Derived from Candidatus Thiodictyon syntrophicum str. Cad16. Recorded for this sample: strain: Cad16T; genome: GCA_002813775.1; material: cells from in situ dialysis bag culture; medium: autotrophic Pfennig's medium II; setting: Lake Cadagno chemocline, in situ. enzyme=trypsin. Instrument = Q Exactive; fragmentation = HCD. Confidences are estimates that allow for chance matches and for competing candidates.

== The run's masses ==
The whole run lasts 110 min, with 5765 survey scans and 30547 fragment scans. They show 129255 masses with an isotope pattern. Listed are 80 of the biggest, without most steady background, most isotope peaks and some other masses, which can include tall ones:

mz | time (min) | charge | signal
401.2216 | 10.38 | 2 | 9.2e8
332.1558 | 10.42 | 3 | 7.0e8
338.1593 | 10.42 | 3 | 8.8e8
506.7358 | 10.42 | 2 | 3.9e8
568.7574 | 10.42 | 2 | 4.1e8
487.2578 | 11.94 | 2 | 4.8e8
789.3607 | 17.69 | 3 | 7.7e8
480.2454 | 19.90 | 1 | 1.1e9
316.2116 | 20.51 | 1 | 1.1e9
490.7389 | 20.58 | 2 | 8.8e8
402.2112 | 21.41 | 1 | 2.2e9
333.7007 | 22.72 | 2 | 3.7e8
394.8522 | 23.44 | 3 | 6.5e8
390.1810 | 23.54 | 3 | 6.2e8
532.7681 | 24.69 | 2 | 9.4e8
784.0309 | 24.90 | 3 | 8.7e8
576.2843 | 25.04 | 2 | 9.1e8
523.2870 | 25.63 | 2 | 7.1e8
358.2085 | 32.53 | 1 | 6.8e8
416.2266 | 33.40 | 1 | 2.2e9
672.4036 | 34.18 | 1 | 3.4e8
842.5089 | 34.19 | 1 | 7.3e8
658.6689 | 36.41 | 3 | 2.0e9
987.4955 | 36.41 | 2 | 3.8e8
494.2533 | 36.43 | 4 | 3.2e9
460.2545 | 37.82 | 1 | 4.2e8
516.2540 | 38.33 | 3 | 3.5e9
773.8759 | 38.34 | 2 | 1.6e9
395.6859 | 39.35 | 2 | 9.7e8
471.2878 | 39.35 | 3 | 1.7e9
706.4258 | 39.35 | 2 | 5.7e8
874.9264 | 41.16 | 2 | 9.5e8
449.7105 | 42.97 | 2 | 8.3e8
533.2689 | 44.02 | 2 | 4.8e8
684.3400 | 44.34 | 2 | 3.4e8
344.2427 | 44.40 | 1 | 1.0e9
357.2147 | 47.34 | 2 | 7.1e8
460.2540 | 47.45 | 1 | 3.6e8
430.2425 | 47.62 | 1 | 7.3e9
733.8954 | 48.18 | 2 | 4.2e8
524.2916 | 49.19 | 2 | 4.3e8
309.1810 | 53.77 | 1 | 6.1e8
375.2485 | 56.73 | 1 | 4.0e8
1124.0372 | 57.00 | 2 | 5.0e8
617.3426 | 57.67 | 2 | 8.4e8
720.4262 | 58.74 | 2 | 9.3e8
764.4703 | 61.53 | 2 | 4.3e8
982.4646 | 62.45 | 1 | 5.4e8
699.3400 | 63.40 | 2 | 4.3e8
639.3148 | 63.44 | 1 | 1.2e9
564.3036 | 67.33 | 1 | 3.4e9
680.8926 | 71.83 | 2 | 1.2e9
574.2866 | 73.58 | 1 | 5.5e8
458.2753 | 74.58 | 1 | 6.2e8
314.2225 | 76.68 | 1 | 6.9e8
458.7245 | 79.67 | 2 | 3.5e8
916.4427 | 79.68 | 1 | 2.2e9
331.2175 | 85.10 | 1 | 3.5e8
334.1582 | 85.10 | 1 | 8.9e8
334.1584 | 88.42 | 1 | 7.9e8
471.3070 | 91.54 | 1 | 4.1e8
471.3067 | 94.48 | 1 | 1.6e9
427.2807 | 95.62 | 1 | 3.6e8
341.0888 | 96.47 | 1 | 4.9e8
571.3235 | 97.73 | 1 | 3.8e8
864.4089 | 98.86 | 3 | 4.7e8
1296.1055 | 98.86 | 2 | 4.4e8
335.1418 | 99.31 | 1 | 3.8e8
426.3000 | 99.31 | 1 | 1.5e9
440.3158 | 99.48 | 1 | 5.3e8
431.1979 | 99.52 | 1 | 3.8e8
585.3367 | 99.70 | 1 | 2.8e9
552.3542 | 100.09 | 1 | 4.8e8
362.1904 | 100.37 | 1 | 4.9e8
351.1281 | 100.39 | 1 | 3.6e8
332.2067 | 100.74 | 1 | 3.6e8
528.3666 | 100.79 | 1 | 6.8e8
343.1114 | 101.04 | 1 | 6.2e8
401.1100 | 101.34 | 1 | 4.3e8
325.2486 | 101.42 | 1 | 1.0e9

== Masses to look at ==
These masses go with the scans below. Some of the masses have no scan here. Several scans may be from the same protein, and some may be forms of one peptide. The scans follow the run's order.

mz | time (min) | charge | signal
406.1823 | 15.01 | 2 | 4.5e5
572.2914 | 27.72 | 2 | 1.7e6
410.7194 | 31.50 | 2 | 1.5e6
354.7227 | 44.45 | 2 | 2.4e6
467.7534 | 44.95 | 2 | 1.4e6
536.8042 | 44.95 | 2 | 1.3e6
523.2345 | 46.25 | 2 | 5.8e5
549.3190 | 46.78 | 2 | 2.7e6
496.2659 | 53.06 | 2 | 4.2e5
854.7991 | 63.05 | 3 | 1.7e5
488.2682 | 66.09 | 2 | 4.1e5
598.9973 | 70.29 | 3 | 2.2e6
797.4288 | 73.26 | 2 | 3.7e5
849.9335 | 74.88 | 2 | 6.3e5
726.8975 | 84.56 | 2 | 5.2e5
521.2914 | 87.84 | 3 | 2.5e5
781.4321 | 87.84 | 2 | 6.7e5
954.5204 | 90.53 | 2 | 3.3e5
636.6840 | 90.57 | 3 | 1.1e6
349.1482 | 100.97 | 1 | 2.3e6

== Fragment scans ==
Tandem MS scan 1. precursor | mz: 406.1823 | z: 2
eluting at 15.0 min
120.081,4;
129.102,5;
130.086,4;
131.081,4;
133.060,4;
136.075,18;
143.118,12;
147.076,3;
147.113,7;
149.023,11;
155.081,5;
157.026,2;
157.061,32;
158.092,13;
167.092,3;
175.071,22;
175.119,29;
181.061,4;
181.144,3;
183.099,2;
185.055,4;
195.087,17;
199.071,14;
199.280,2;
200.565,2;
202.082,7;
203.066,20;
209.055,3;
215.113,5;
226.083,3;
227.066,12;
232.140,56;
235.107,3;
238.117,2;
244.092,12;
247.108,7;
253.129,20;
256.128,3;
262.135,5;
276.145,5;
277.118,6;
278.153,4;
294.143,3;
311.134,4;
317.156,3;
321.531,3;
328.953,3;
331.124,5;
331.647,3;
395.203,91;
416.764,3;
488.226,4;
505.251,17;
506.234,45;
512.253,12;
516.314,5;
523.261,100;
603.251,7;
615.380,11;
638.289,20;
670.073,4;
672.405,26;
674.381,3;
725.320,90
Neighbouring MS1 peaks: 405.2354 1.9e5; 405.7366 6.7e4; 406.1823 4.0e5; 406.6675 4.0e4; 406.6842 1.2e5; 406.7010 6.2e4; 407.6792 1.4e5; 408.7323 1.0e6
Peptide candidates: unidentified

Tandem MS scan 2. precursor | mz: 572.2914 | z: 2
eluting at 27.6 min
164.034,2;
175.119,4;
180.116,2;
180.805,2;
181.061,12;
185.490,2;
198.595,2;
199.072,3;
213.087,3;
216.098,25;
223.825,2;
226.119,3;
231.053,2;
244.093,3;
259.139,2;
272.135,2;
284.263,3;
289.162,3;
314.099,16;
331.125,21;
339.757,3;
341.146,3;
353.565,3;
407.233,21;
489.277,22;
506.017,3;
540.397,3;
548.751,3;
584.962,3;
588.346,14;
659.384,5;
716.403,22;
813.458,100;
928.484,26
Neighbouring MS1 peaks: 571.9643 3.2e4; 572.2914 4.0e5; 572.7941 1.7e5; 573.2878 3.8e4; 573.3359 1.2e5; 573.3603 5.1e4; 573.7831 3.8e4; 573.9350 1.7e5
Peptide candidates:
1) SQDPGAVSIGGR 0.99
From: Chlorophyllide a reductase subunit Y (THSYN_31100, A0A2K8UIH5, Candidatus Thiodictyon)
Assigned peaks:
| m/z | ion |
|---|---|
| 813.458 | y9 |
| 928.484 | y10 |
| 216.098 | b2 |
| 489.277 | y5 |
| 716.403 | y8 |
| 331.125 | b3 |
| 407.233 | y9^2+ |
| 314.099 | b3-17 |
| 588.346 | y6 |
| 659.384 | y7 |
| 175.119 | y1 |
| 341.146 | internal QDP |
| 244.093 | internal QD |
| 226.119 | internal PGA |
| 289.162 | y3 |
| 213.087 | internal DP |
| 199.072 | b2-17 |
| 272.135 | y3-17 |

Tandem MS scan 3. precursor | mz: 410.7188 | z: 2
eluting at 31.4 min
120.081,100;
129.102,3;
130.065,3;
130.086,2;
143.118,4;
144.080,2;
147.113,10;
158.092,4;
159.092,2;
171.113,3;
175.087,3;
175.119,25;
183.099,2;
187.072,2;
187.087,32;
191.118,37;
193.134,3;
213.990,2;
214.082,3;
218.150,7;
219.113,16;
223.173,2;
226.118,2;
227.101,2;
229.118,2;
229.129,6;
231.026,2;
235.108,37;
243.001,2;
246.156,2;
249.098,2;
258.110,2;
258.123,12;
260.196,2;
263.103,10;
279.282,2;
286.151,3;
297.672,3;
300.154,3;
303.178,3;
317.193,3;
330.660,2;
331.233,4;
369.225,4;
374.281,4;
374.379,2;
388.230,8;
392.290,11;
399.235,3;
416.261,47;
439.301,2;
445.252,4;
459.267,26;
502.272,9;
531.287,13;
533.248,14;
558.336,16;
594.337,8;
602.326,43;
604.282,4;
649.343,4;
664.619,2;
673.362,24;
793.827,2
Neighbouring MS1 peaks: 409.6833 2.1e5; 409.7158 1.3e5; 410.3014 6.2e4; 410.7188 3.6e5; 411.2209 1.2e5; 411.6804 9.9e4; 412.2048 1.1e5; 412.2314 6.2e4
Peptide candidates:
1) FAADLGAR 0.99
From: Chlorophyllide a reductase subunit Y (THSYN_31100, A0A2K8UIH5, Candidatus Thiodictyon)
Assigned peaks:
| m/z | ion |
|---|---|
| 120.081 | imm F |
| 416.261 | y4 |
| 602.326 | y6 |
| 191.118 | a2 |
| 175.119 | y1 |
| 673.362 | y7 |
| 219.113 | b2 |
| 531.287 | y5 |
| 229.129 | y2-17 |
| 158.092 | y1-17 |
| 143.118 | internal LG-28 |
| 300.154 | internal ADL |
| 286.151 | y3-17 |
| 303.178 | y3 |
| 171.113 | internal LG |
| 399.235 | y4-17 |
| 229.118 | internal DL |
| 246.156 | y2 |
| 187.072 | internal AD |
| 258.110 | internal AAD |

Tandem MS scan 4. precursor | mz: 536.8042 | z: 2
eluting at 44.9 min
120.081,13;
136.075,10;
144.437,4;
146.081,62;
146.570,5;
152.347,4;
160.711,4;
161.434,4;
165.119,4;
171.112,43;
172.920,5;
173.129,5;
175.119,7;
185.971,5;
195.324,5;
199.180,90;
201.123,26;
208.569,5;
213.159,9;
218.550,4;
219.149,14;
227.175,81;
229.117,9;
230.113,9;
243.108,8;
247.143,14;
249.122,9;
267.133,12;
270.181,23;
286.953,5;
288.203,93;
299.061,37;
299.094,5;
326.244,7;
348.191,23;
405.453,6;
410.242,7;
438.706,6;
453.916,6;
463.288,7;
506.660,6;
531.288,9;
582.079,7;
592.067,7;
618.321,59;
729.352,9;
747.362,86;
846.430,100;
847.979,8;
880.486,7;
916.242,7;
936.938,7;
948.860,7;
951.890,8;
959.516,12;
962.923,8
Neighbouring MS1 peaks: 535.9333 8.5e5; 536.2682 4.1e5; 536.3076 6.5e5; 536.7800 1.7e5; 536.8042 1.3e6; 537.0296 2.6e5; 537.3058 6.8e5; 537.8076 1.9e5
Peptide candidates:
1) LLVESGADLR 0.99
From: Chlorophyllide a reductase subunit Y (THSYN_31100, A0A2K8UIH5, Candidatus Thiodictyon)
Assigned peaks:
| m/z | ion |
|---|---|
| 846.430 | y8 |
| 288.203 | y2 |
| 199.180 | a2 |
| 747.362 | y7 |
| 227.175 | b2 |
| 618.321 | y6 |
| 201.123 | internal VE-28 |
| 959.516 | y9 |
| 213.159 | internal LV |
| 229.117 | internal VE |
| 729.352 | y7-18 |
| 531.288 | y5 |
| 326.244 | b3 |
| 175.119 | y1 |

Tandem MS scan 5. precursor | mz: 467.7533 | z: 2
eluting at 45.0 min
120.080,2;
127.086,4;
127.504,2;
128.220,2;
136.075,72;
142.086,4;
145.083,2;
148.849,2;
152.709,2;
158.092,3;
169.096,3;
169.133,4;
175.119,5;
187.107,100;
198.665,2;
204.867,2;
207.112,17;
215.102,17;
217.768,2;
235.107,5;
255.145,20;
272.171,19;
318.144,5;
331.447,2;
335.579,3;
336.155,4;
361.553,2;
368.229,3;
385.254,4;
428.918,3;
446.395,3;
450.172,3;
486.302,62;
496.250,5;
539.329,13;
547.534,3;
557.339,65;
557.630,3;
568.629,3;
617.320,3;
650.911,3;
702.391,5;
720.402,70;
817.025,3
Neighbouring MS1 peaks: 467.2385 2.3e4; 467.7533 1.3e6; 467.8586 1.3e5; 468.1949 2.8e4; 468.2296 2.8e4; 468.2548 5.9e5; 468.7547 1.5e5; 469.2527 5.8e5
Peptide candidates:
1) DVYATIPR 0.99
From: serine-type D-Ala-D-Ala carboxypeptidase (THSYN_23290, A0A2K8UEQ8, Candidatus Thiodictyon)
Assigned peaks:
| m/z | ion |
|---|---|
| 187.107 | a2 |
| 136.075 | imm Y |
| 720.402 | y6 |
| 557.339 | y5 |
| 486.302 | y4 |
| 255.145 | y2-17 |
| 272.171 | y2 |
| 215.102 | b2 |
| 207.112 | internal YA-28 |
| 539.329 | y5-18 |
| 235.107 | internal YA |
| 702.391 | y6-18 |
| 318.144 | internal YAT-18 |
| 175.119 | y1 |
| 385.254 | y3 |
| 336.155 | internal YAT |
| 368.229 | y3-17 |
| 158.092 | y1-17 |

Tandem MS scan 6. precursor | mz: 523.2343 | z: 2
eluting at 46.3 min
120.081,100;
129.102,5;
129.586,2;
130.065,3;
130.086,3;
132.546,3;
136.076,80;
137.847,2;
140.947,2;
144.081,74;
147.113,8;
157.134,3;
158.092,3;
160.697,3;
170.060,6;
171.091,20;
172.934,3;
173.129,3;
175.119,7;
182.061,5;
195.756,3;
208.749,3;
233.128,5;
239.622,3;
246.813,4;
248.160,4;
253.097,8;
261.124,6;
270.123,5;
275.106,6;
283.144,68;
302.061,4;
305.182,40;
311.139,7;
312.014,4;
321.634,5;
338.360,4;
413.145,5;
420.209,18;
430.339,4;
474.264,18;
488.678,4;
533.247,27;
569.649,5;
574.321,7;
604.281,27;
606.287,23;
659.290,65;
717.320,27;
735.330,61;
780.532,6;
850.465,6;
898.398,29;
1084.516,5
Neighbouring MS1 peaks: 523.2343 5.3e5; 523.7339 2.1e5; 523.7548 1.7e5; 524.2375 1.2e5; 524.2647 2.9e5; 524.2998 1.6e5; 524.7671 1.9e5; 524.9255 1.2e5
Peptide candidates:
1) FYEWDGTK 0.99
From: serine-type D-Ala-D-Ala carboxypeptidase (THSYN_23290, A0A2K8UEQ8, Candidatus Thiodictyon)
Assigned peaks:
| m/z | ion |
|---|---|
| 120.081 | imm F |
| 136.076 | imm Y |
| 283.144 | a2 |
| 735.330 | y6 |
| 305.182 | y3 |
| 898.398 | y7 |
| 717.320 | y6-18 |
| 606.287 | y5 |
| 420.209 | y4 |
| 147.113 | y1 |
| 311.139 | b2 |
| 129.102 | y1-18 |
| 248.160 | y2 |
| 130.086 | y1-17 |

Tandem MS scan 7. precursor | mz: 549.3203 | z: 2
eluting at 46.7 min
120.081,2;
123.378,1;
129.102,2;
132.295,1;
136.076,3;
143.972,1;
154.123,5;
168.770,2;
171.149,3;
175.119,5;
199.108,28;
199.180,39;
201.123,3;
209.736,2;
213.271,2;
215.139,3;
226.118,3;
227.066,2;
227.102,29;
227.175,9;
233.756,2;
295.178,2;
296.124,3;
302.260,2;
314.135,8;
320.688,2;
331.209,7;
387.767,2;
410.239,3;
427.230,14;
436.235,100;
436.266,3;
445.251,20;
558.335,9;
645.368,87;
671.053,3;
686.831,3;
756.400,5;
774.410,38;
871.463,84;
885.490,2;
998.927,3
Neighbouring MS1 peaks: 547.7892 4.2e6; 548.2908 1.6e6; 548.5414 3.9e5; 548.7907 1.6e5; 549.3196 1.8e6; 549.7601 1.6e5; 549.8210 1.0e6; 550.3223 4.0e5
Peptide candidates:
1) LLPESINGVR 0.99
From: Chlorophyllide a reductase subunit Y (THSYN_31100, A0A2K8UIH5, Candidatus Thiodictyon)
Assigned peaks:
| m/z | ion |
|---|---|
| 436.235 | y8^2+ |
| 645.368 | y6 |
| 871.463 | y8 |
| 199.180 | a2 |
| 774.410 | y7 |
| 227.102 | internal PE |
| 199.108 | internal PE-28 |
| 445.251 | y4 |
| 427.230 | y8-18^2+ |
| 227.175 | b2 |
| 558.335 | y5 |
| 314.135 | internal PES |
| 331.209 | y3 |
| 756.400 | y7-18 |
| 175.119 | y1 |
| 296.124 | internal PES-18 |
| 201.123 | internal SI |

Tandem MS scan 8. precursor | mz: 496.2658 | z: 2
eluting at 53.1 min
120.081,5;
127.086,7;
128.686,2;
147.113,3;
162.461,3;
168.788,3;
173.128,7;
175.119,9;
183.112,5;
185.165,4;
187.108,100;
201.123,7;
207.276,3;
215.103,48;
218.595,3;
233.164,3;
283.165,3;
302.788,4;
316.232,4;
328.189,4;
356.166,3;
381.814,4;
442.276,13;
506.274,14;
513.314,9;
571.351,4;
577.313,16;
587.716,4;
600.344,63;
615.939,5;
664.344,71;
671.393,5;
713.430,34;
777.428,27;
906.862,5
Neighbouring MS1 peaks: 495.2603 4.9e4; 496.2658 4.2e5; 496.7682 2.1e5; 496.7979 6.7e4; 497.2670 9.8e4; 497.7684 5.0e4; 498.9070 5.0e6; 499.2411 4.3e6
Peptide candidates:
1) DVLSAAM(+15.99)LR 0.99
From: Chlorophyllide a reductase subunit Y (THSYN_31100, A0A2K8UIH5, Candidatus Thiodictyon)
Assigned peaks:
| m/z | ion |
|---|---|
| 187.108 | a2 |
| 664.344 | y6 |
| 600.344 | y6-64 |
| 215.103 | b2 |
| 713.430 | y7-64 |
| 777.428 | y7 |
| 577.313 | y5 |
| 506.274 | y4 |
| 442.276 | y4-64 |
| 175.119 | y1 |
| 513.314 | y5-64 |
| 173.128 | internal LS-28 |
| 201.123 | internal LS |
| 183.112 | internal LS-18 |
| 328.189 | b3 |

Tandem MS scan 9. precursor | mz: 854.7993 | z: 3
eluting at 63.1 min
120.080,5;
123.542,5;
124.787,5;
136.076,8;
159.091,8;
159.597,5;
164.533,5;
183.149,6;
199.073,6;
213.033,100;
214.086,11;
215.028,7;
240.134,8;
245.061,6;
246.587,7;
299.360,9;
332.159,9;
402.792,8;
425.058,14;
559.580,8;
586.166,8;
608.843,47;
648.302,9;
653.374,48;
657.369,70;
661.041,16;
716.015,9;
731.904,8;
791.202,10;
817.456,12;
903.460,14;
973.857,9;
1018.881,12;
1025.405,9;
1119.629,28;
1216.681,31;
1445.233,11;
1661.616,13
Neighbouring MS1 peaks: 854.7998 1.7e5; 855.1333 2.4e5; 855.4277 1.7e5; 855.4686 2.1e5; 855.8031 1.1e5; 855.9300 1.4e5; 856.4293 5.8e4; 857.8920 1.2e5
Peptide candidates:
1) APAAPAVAPAPAYTPPPAQAVPAAAPAR 0.60
From: serine-type D-Ala-D-Ala carboxypeptidase (THSYN_23290, A0A2K8UEQ8, Candidatus Thiodictyon), if the peptide is right
Assigned peaks:
| m/z | ion |
|---|---|
| 657.369 | y14^2+ |
| 653.374 | y7 |
| 608.843 | y13^2+ |
| 1216.681 | y13 |
| 1119.629 | y12 |
| 817.456 | b10 |
| 332.159 | internal PAY |
| 240.134 | b3 |
| 136.076 | imm Y |

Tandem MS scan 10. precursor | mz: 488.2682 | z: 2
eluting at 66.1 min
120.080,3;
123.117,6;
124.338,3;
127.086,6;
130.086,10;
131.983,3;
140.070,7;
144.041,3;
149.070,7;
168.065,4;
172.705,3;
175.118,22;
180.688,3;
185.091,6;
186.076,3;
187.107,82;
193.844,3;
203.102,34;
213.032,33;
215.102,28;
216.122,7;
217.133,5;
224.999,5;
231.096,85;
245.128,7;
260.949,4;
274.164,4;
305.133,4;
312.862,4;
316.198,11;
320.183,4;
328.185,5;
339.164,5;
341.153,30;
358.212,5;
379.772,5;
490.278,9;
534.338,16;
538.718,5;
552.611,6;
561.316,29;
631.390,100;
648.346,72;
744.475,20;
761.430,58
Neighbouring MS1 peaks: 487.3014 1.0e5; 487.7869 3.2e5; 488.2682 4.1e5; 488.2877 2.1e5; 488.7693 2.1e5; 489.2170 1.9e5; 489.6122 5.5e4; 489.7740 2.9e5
Against scan 8, this peptide measures about 16.00 Da lighter. Recurring here: that scan's b2, b3 and y1. Moved by the same mass: that scan's y4 to 490.278, y5 to 561.316, y6 to 648.346, y7 to 761.430.
Peptide candidates:
1) DVLSAAMLR 0.99
From: Chlorophyllide a reductase subunit Y (THSYN_31100, A0A2K8UIH5, Candidatus Thiodictyon)
Assigned peaks:
| m/z | ion |
|---|---|
| 187.107 | a2 |
| 648.346 | y6 |
| 761.430 | y7 |
| 561.316 | y5 |
| 215.102 | b2 |
| 175.118 | y1 |
| 490.278 | y4 |
| 328.185 | b3 |

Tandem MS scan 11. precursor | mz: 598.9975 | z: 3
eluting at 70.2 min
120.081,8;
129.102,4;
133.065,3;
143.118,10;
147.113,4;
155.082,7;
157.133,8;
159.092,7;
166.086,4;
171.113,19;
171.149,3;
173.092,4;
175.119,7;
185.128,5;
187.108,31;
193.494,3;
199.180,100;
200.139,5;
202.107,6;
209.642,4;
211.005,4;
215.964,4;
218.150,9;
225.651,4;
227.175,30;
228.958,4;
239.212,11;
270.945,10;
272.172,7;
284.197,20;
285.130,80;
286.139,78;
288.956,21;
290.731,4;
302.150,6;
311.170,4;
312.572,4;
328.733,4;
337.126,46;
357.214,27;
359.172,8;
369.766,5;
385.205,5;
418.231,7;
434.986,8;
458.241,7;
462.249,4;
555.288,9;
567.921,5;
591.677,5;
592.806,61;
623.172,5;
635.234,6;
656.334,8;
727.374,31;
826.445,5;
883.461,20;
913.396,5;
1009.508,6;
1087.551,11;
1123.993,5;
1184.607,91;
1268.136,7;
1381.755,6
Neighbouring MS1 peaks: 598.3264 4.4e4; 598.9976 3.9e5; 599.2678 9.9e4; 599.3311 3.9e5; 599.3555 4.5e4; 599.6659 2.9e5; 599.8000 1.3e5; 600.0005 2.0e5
Peptide candidates:
1) IIGIDVPGFGVATHAEAK 0.99
From: Chlorophyllide a reductase subunit Y (THSYN_31100, A0A2K8UIH5, Candidatus Thiodictyon)
Assigned peaks:
| m/z | ion |
|---|---|
| 199.180 | a2 |
| 1184.607 | y12 |
| 286.139 | internal GID |
| 592.806 | y12^2+ |
| 727.374 | y7 |
| 227.175 | b2 |
| 284.197 | b3 |
| 883.461 | y9 |
| 171.113 | internal IG |
| 1087.551 | y11 |
| 143.118 | internal IG-28 |
| 218.150 | y2 |
| 555.288 | y5 |
| 656.334 | y6 |
| 359.172 | internal PGFG |
| 120.081 | imm F |
| 418.231 | y4 |
| 155.082 | internal PG |
| 458.241 | internal PGFGV |
| 302.150 | internal PGF |
| 826.445 | y8 |
| 200.139 | y2-18 |
| 385.205 | internal GIDV |
| 147.113 | y1 |
| 173.092 | internal AT |
| 129.102 | y1-18 |

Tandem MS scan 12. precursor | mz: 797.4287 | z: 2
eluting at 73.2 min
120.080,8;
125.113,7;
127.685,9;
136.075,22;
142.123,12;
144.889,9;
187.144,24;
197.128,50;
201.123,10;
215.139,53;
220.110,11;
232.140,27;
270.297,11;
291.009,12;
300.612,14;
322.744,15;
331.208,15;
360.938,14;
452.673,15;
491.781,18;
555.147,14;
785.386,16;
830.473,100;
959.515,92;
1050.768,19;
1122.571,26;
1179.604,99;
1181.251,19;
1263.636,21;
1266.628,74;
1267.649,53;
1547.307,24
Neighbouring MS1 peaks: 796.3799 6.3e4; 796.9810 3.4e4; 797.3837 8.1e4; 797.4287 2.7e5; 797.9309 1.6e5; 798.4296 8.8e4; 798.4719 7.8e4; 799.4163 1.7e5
Peptide candidates:
1) ITLSGYEGSELLVGR 0.99
From: Chlorophyllide a reductase subunit Y (THSYN_31100, A0A2K8UIH5, Candidatus Thiodictyon)
Assigned peaks:
| m/z | ion |
|---|---|
| 830.473 | y8 |
| 1179.604 | y11 |
| 959.515 | y9 |
| 1266.628 | y12 |
| 215.139 | b2 |
| 197.128 | b2-18 |
| 232.140 | y2 |
| 1122.571 | y10 |
| 187.144 | a2 |
| 136.075 | imm Y |
| 1263.636 | b12 |
| 331.208 | y3 |
| 201.123 | internal LS |

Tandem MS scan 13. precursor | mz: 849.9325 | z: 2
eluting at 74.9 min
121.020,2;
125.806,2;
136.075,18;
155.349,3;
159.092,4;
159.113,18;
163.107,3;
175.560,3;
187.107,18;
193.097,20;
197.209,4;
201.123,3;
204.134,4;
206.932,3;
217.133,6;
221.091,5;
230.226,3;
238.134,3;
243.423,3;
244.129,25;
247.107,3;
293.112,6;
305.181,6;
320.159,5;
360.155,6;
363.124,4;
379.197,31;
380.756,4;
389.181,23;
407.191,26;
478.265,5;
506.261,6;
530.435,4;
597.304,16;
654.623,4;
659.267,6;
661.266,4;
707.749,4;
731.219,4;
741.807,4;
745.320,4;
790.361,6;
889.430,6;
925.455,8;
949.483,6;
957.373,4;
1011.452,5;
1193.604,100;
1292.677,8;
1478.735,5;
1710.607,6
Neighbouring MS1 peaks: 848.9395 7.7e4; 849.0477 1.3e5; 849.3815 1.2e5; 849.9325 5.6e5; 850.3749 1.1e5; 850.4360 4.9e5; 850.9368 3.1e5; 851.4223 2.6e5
Peptide candidates:
1) SVGYVPFDSETLVTGK 0.90
From: Chlorophyllide a reductase subunit Y (THSYN_31100, A0A2K8UIH5, Candidatus Thiodictyon)
Assigned peaks:
| m/z | ion |
|---|---|
| 1193.604 | y11 |
| 379.197 | a4 |
| 407.191 | b4 |
| 244.129 | b3 |
| 389.181 | b4-18 |
| 193.097 | internal GY-28 |
| 187.107 | b2 |
| 159.113 | a2 |
| 136.075 | imm Y |
| 597.304 | y11^2+ |
| 1292.677 | y12 |
| 949.483 | y9 |
| 360.155 | internal PFD |
| 305.181 | y3 |
| 506.261 | b5 |
| 478.265 | a5 |
| 221.091 | internal GY |
| 320.159 | internal VGY |
| 204.134 | y2 |
| 201.123 | internal VT |

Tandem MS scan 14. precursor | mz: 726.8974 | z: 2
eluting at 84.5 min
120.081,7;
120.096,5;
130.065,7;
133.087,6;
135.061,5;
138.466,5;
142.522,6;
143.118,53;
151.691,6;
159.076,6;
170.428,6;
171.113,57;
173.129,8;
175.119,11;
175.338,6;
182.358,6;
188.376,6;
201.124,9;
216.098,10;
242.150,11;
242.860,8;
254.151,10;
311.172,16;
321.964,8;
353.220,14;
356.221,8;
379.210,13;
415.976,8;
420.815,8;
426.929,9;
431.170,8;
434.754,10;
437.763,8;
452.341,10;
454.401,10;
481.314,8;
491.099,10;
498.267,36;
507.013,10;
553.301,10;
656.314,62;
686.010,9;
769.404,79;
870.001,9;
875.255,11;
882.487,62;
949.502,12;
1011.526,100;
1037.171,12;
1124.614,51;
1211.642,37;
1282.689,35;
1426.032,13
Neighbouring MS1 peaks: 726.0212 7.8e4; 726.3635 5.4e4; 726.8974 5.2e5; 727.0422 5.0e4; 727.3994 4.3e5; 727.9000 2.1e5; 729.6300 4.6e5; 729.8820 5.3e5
Peptide candidates:
1) AVASLELLNYGFR 0.99
From: serine-type D-Ala-D-Ala carboxypeptidase (THSYN_23290, A0A2K8UEQ8, Candidatus Thiodictyon)
Assigned peaks:
| m/z | ion |
|---|---|
| 1011.526 | y8 |
| 769.404 | y6 |
| 882.487 | y7 |
| 656.314 | y5 |
| 171.113 | b2 |
| 143.118 | a2 |
| 1124.614 | y9 |
| 1211.642 | y10 |
| 1282.689 | y11 |
| 311.172 | b4-18 |
| 379.210 | y3 |
| 175.119 | y1 |
| 242.150 | b3 |
| 553.301 | b6-18 |
| 201.124 | internal SL |
| 356.221 | internal LEL |
| 173.129 | internal SL-28 |
| 120.081 | imm F |
| 159.076 | internal AS |

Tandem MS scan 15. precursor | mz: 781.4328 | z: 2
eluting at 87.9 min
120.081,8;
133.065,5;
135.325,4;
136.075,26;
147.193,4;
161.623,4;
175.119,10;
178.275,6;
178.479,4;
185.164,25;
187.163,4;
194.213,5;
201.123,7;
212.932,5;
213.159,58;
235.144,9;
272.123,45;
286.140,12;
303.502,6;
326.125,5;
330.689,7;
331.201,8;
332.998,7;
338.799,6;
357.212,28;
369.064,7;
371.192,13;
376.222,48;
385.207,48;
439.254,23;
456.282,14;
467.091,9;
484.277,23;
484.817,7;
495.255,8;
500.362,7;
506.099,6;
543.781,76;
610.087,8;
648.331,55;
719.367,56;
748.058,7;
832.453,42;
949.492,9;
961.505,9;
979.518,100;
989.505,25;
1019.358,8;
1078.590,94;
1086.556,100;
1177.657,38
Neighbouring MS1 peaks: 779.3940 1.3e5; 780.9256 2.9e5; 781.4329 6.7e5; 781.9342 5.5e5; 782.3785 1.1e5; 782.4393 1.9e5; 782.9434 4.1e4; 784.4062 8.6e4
Peptide candidates:
1) VGDIVVFLAGTEVSR 0.99
From: serine-type D-Ala-D-Ala carboxypeptidase (THSYN_23290, A0A2K8UEQ8, Candidatus Thiodictyon)
Assigned peaks:
| m/z | ion |
|---|---|
| 979.518 | y9 |
| 1078.590 | y10 |
| 213.159 | internal IV |
| 719.367 | y7 |
| 648.331 | y6 |
| 385.207 | b4 |
| 272.123 | b3 |
| 832.453 | y8 |
| 1177.657 | y11 |
| 357.212 | a4 |
| 185.164 | internal IV-28 |
| 484.277 | b5 |
| 456.282 | a5 |
| 286.140 | internal GDI |
| 175.119 | y1 |
| 961.505 | y9-18 |
| 120.081 | imm F |

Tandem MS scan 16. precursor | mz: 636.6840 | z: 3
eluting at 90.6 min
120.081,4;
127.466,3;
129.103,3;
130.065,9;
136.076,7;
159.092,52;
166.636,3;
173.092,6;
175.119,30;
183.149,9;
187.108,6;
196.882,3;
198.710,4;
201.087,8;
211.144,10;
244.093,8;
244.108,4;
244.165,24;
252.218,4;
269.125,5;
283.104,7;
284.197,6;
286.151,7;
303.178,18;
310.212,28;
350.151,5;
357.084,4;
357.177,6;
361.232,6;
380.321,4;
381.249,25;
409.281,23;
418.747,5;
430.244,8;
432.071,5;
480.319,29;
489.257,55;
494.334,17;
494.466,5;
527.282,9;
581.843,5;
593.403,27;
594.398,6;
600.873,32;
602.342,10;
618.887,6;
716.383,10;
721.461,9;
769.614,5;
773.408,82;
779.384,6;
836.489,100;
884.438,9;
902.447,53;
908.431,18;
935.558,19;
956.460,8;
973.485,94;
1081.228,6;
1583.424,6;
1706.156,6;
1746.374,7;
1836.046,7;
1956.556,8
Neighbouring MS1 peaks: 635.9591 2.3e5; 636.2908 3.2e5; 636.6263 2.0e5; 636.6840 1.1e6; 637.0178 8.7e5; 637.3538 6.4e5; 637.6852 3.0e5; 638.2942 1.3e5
Peptide candidates:
1) VPLVALQDVAEGNLWQR 0.99
From: serine-type D-Ala-D-Ala carboxypeptidase (THSYN_23290, A0A2K8UEQ8, Candidatus Thiodictyon)
Assigned peaks:
| m/z | ion |
|---|---|
| 836.489 | b8 |
| 973.485 | y8 |
| 773.408 | y6 |
| 489.257 | y3 |
| 902.447 | y7 |
| 159.092 | imm W |
| 175.119 | y1 |
| 480.319 | b5 |
| 310.212 | b3 |
| 593.403 | b6 |
| 381.249 | internal PLVA |
| 409.281 | b4 |
| 935.558 | b9 |
| 303.178 | y2 |
| 494.334 | internal PLVAL |
| 716.383 | y5 |
| 602.342 | y4 |
| 211.144 | internal PL |
| 721.461 | b7 |
| 884.438 | y7-18 |
| 183.149 | internal PL-28 |
| 201.087 | internal AE |
| 244.093 | internal QD |
| 956.460 | y8-17 |
| 286.151 | y2-17 |
| 173.092 | internal AE-28 |
| 284.197 | internal LVA |
| 357.177 | internal LQD |

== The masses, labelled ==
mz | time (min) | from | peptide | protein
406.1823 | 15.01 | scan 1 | not assigned | -
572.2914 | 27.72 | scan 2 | SQDPGAVSIGGR | Chlorophyllide a reductase subunit Y (A0A2K8UIH5)
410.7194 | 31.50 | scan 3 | FAADLGAR | Chlorophyllide a reductase subunit Y (A0A2K8UIH5)
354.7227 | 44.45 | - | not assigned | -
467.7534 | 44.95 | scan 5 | DVYATIPR | serine-type D-Ala-D-Ala carboxypeptidase (A0A2K8UEQ8)
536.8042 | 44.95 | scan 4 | LLVESGADLR | Chlorophyllide a reductase subunit Y (A0A2K8UIH5)
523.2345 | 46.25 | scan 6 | FYEWDGTK | serine-type D-Ala-D-Ala carboxypeptidase (A0A2K8UEQ8)
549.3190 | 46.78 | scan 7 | LLPESINGVR | Chlorophyllide a reductase subunit Y (A0A2K8UIH5)
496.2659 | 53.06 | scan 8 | DVLSAAM(+15.99)LR | Chlorophyllide a reductase subunit Y (A0A2K8UIH5)
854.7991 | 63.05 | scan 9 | APAAPAVAPAPAYTPPPAQAVPAAAPAR (uncertain) | serine-type D-Ala-D-Ala carboxypeptidase (A0A2K8UEQ8), if the peptide is right
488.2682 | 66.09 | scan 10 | DVLSAAMLR | Chlorophyllide a reductase subunit Y (A0A2K8UIH5)
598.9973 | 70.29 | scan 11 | IIGIDVPGFGVATHAEAK | Chlorophyllide a reductase subunit Y (A0A2K8UIH5)
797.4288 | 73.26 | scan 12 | ITLSGYEGSELLVGR | Chlorophyllide a reductase subunit Y (A0A2K8UIH5)
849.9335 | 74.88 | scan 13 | SVGYVPFDSETLVTGK | Chlorophyllide a reductase subunit Y (A0A2K8UIH5)
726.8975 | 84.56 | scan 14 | AVASLELLNYGFR | serine-type D-Ala-D-Ala carboxypeptidase (A0A2K8UEQ8)
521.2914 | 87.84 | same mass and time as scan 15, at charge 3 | VGDIVVFLAGTEVSR | serine-type D-Ala-D-Ala carboxypeptidase (A0A2K8UEQ8)
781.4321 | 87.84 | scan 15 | VGDIVVFLAGTEVSR | serine-type D-Ala-D-Ala carboxypeptidase (A0A2K8UEQ8)
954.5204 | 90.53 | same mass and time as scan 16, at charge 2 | VPLVALQDVAEGNLWQR | serine-type D-Ala-D-Ala carboxypeptidase (A0A2K8UEQ8)
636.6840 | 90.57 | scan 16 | VPLVALQDVAEGNLWQR | serine-type D-Ala-D-Ala carboxypeptidase (A0A2K8UEQ8)
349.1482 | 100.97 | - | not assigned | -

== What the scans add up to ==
- Scans 2, 3, 4, 7, 8, 10, 11, 12 and 13: 8 peptides of Chlorophyllide a reductase subunit Y (THSYN_31100, A0A2K8UIH5, Candidatus Thiodictyon). These scans cover residues 29-40, 103-118, 156-192, 336-360 and 473-480 of its 499 residues.
- Scans 5, 6, 14, 15 and 16: 5 peptides of serine-type D-Ala-D-Ala carboxypeptidase (THSYN_23290, A0A2K8UEQ8, Candidatus Thiodictyon). These scans cover residues 243-250, 312-324, 358-365 and 391-422 of its 431 residues. Scan 9 may belong here too.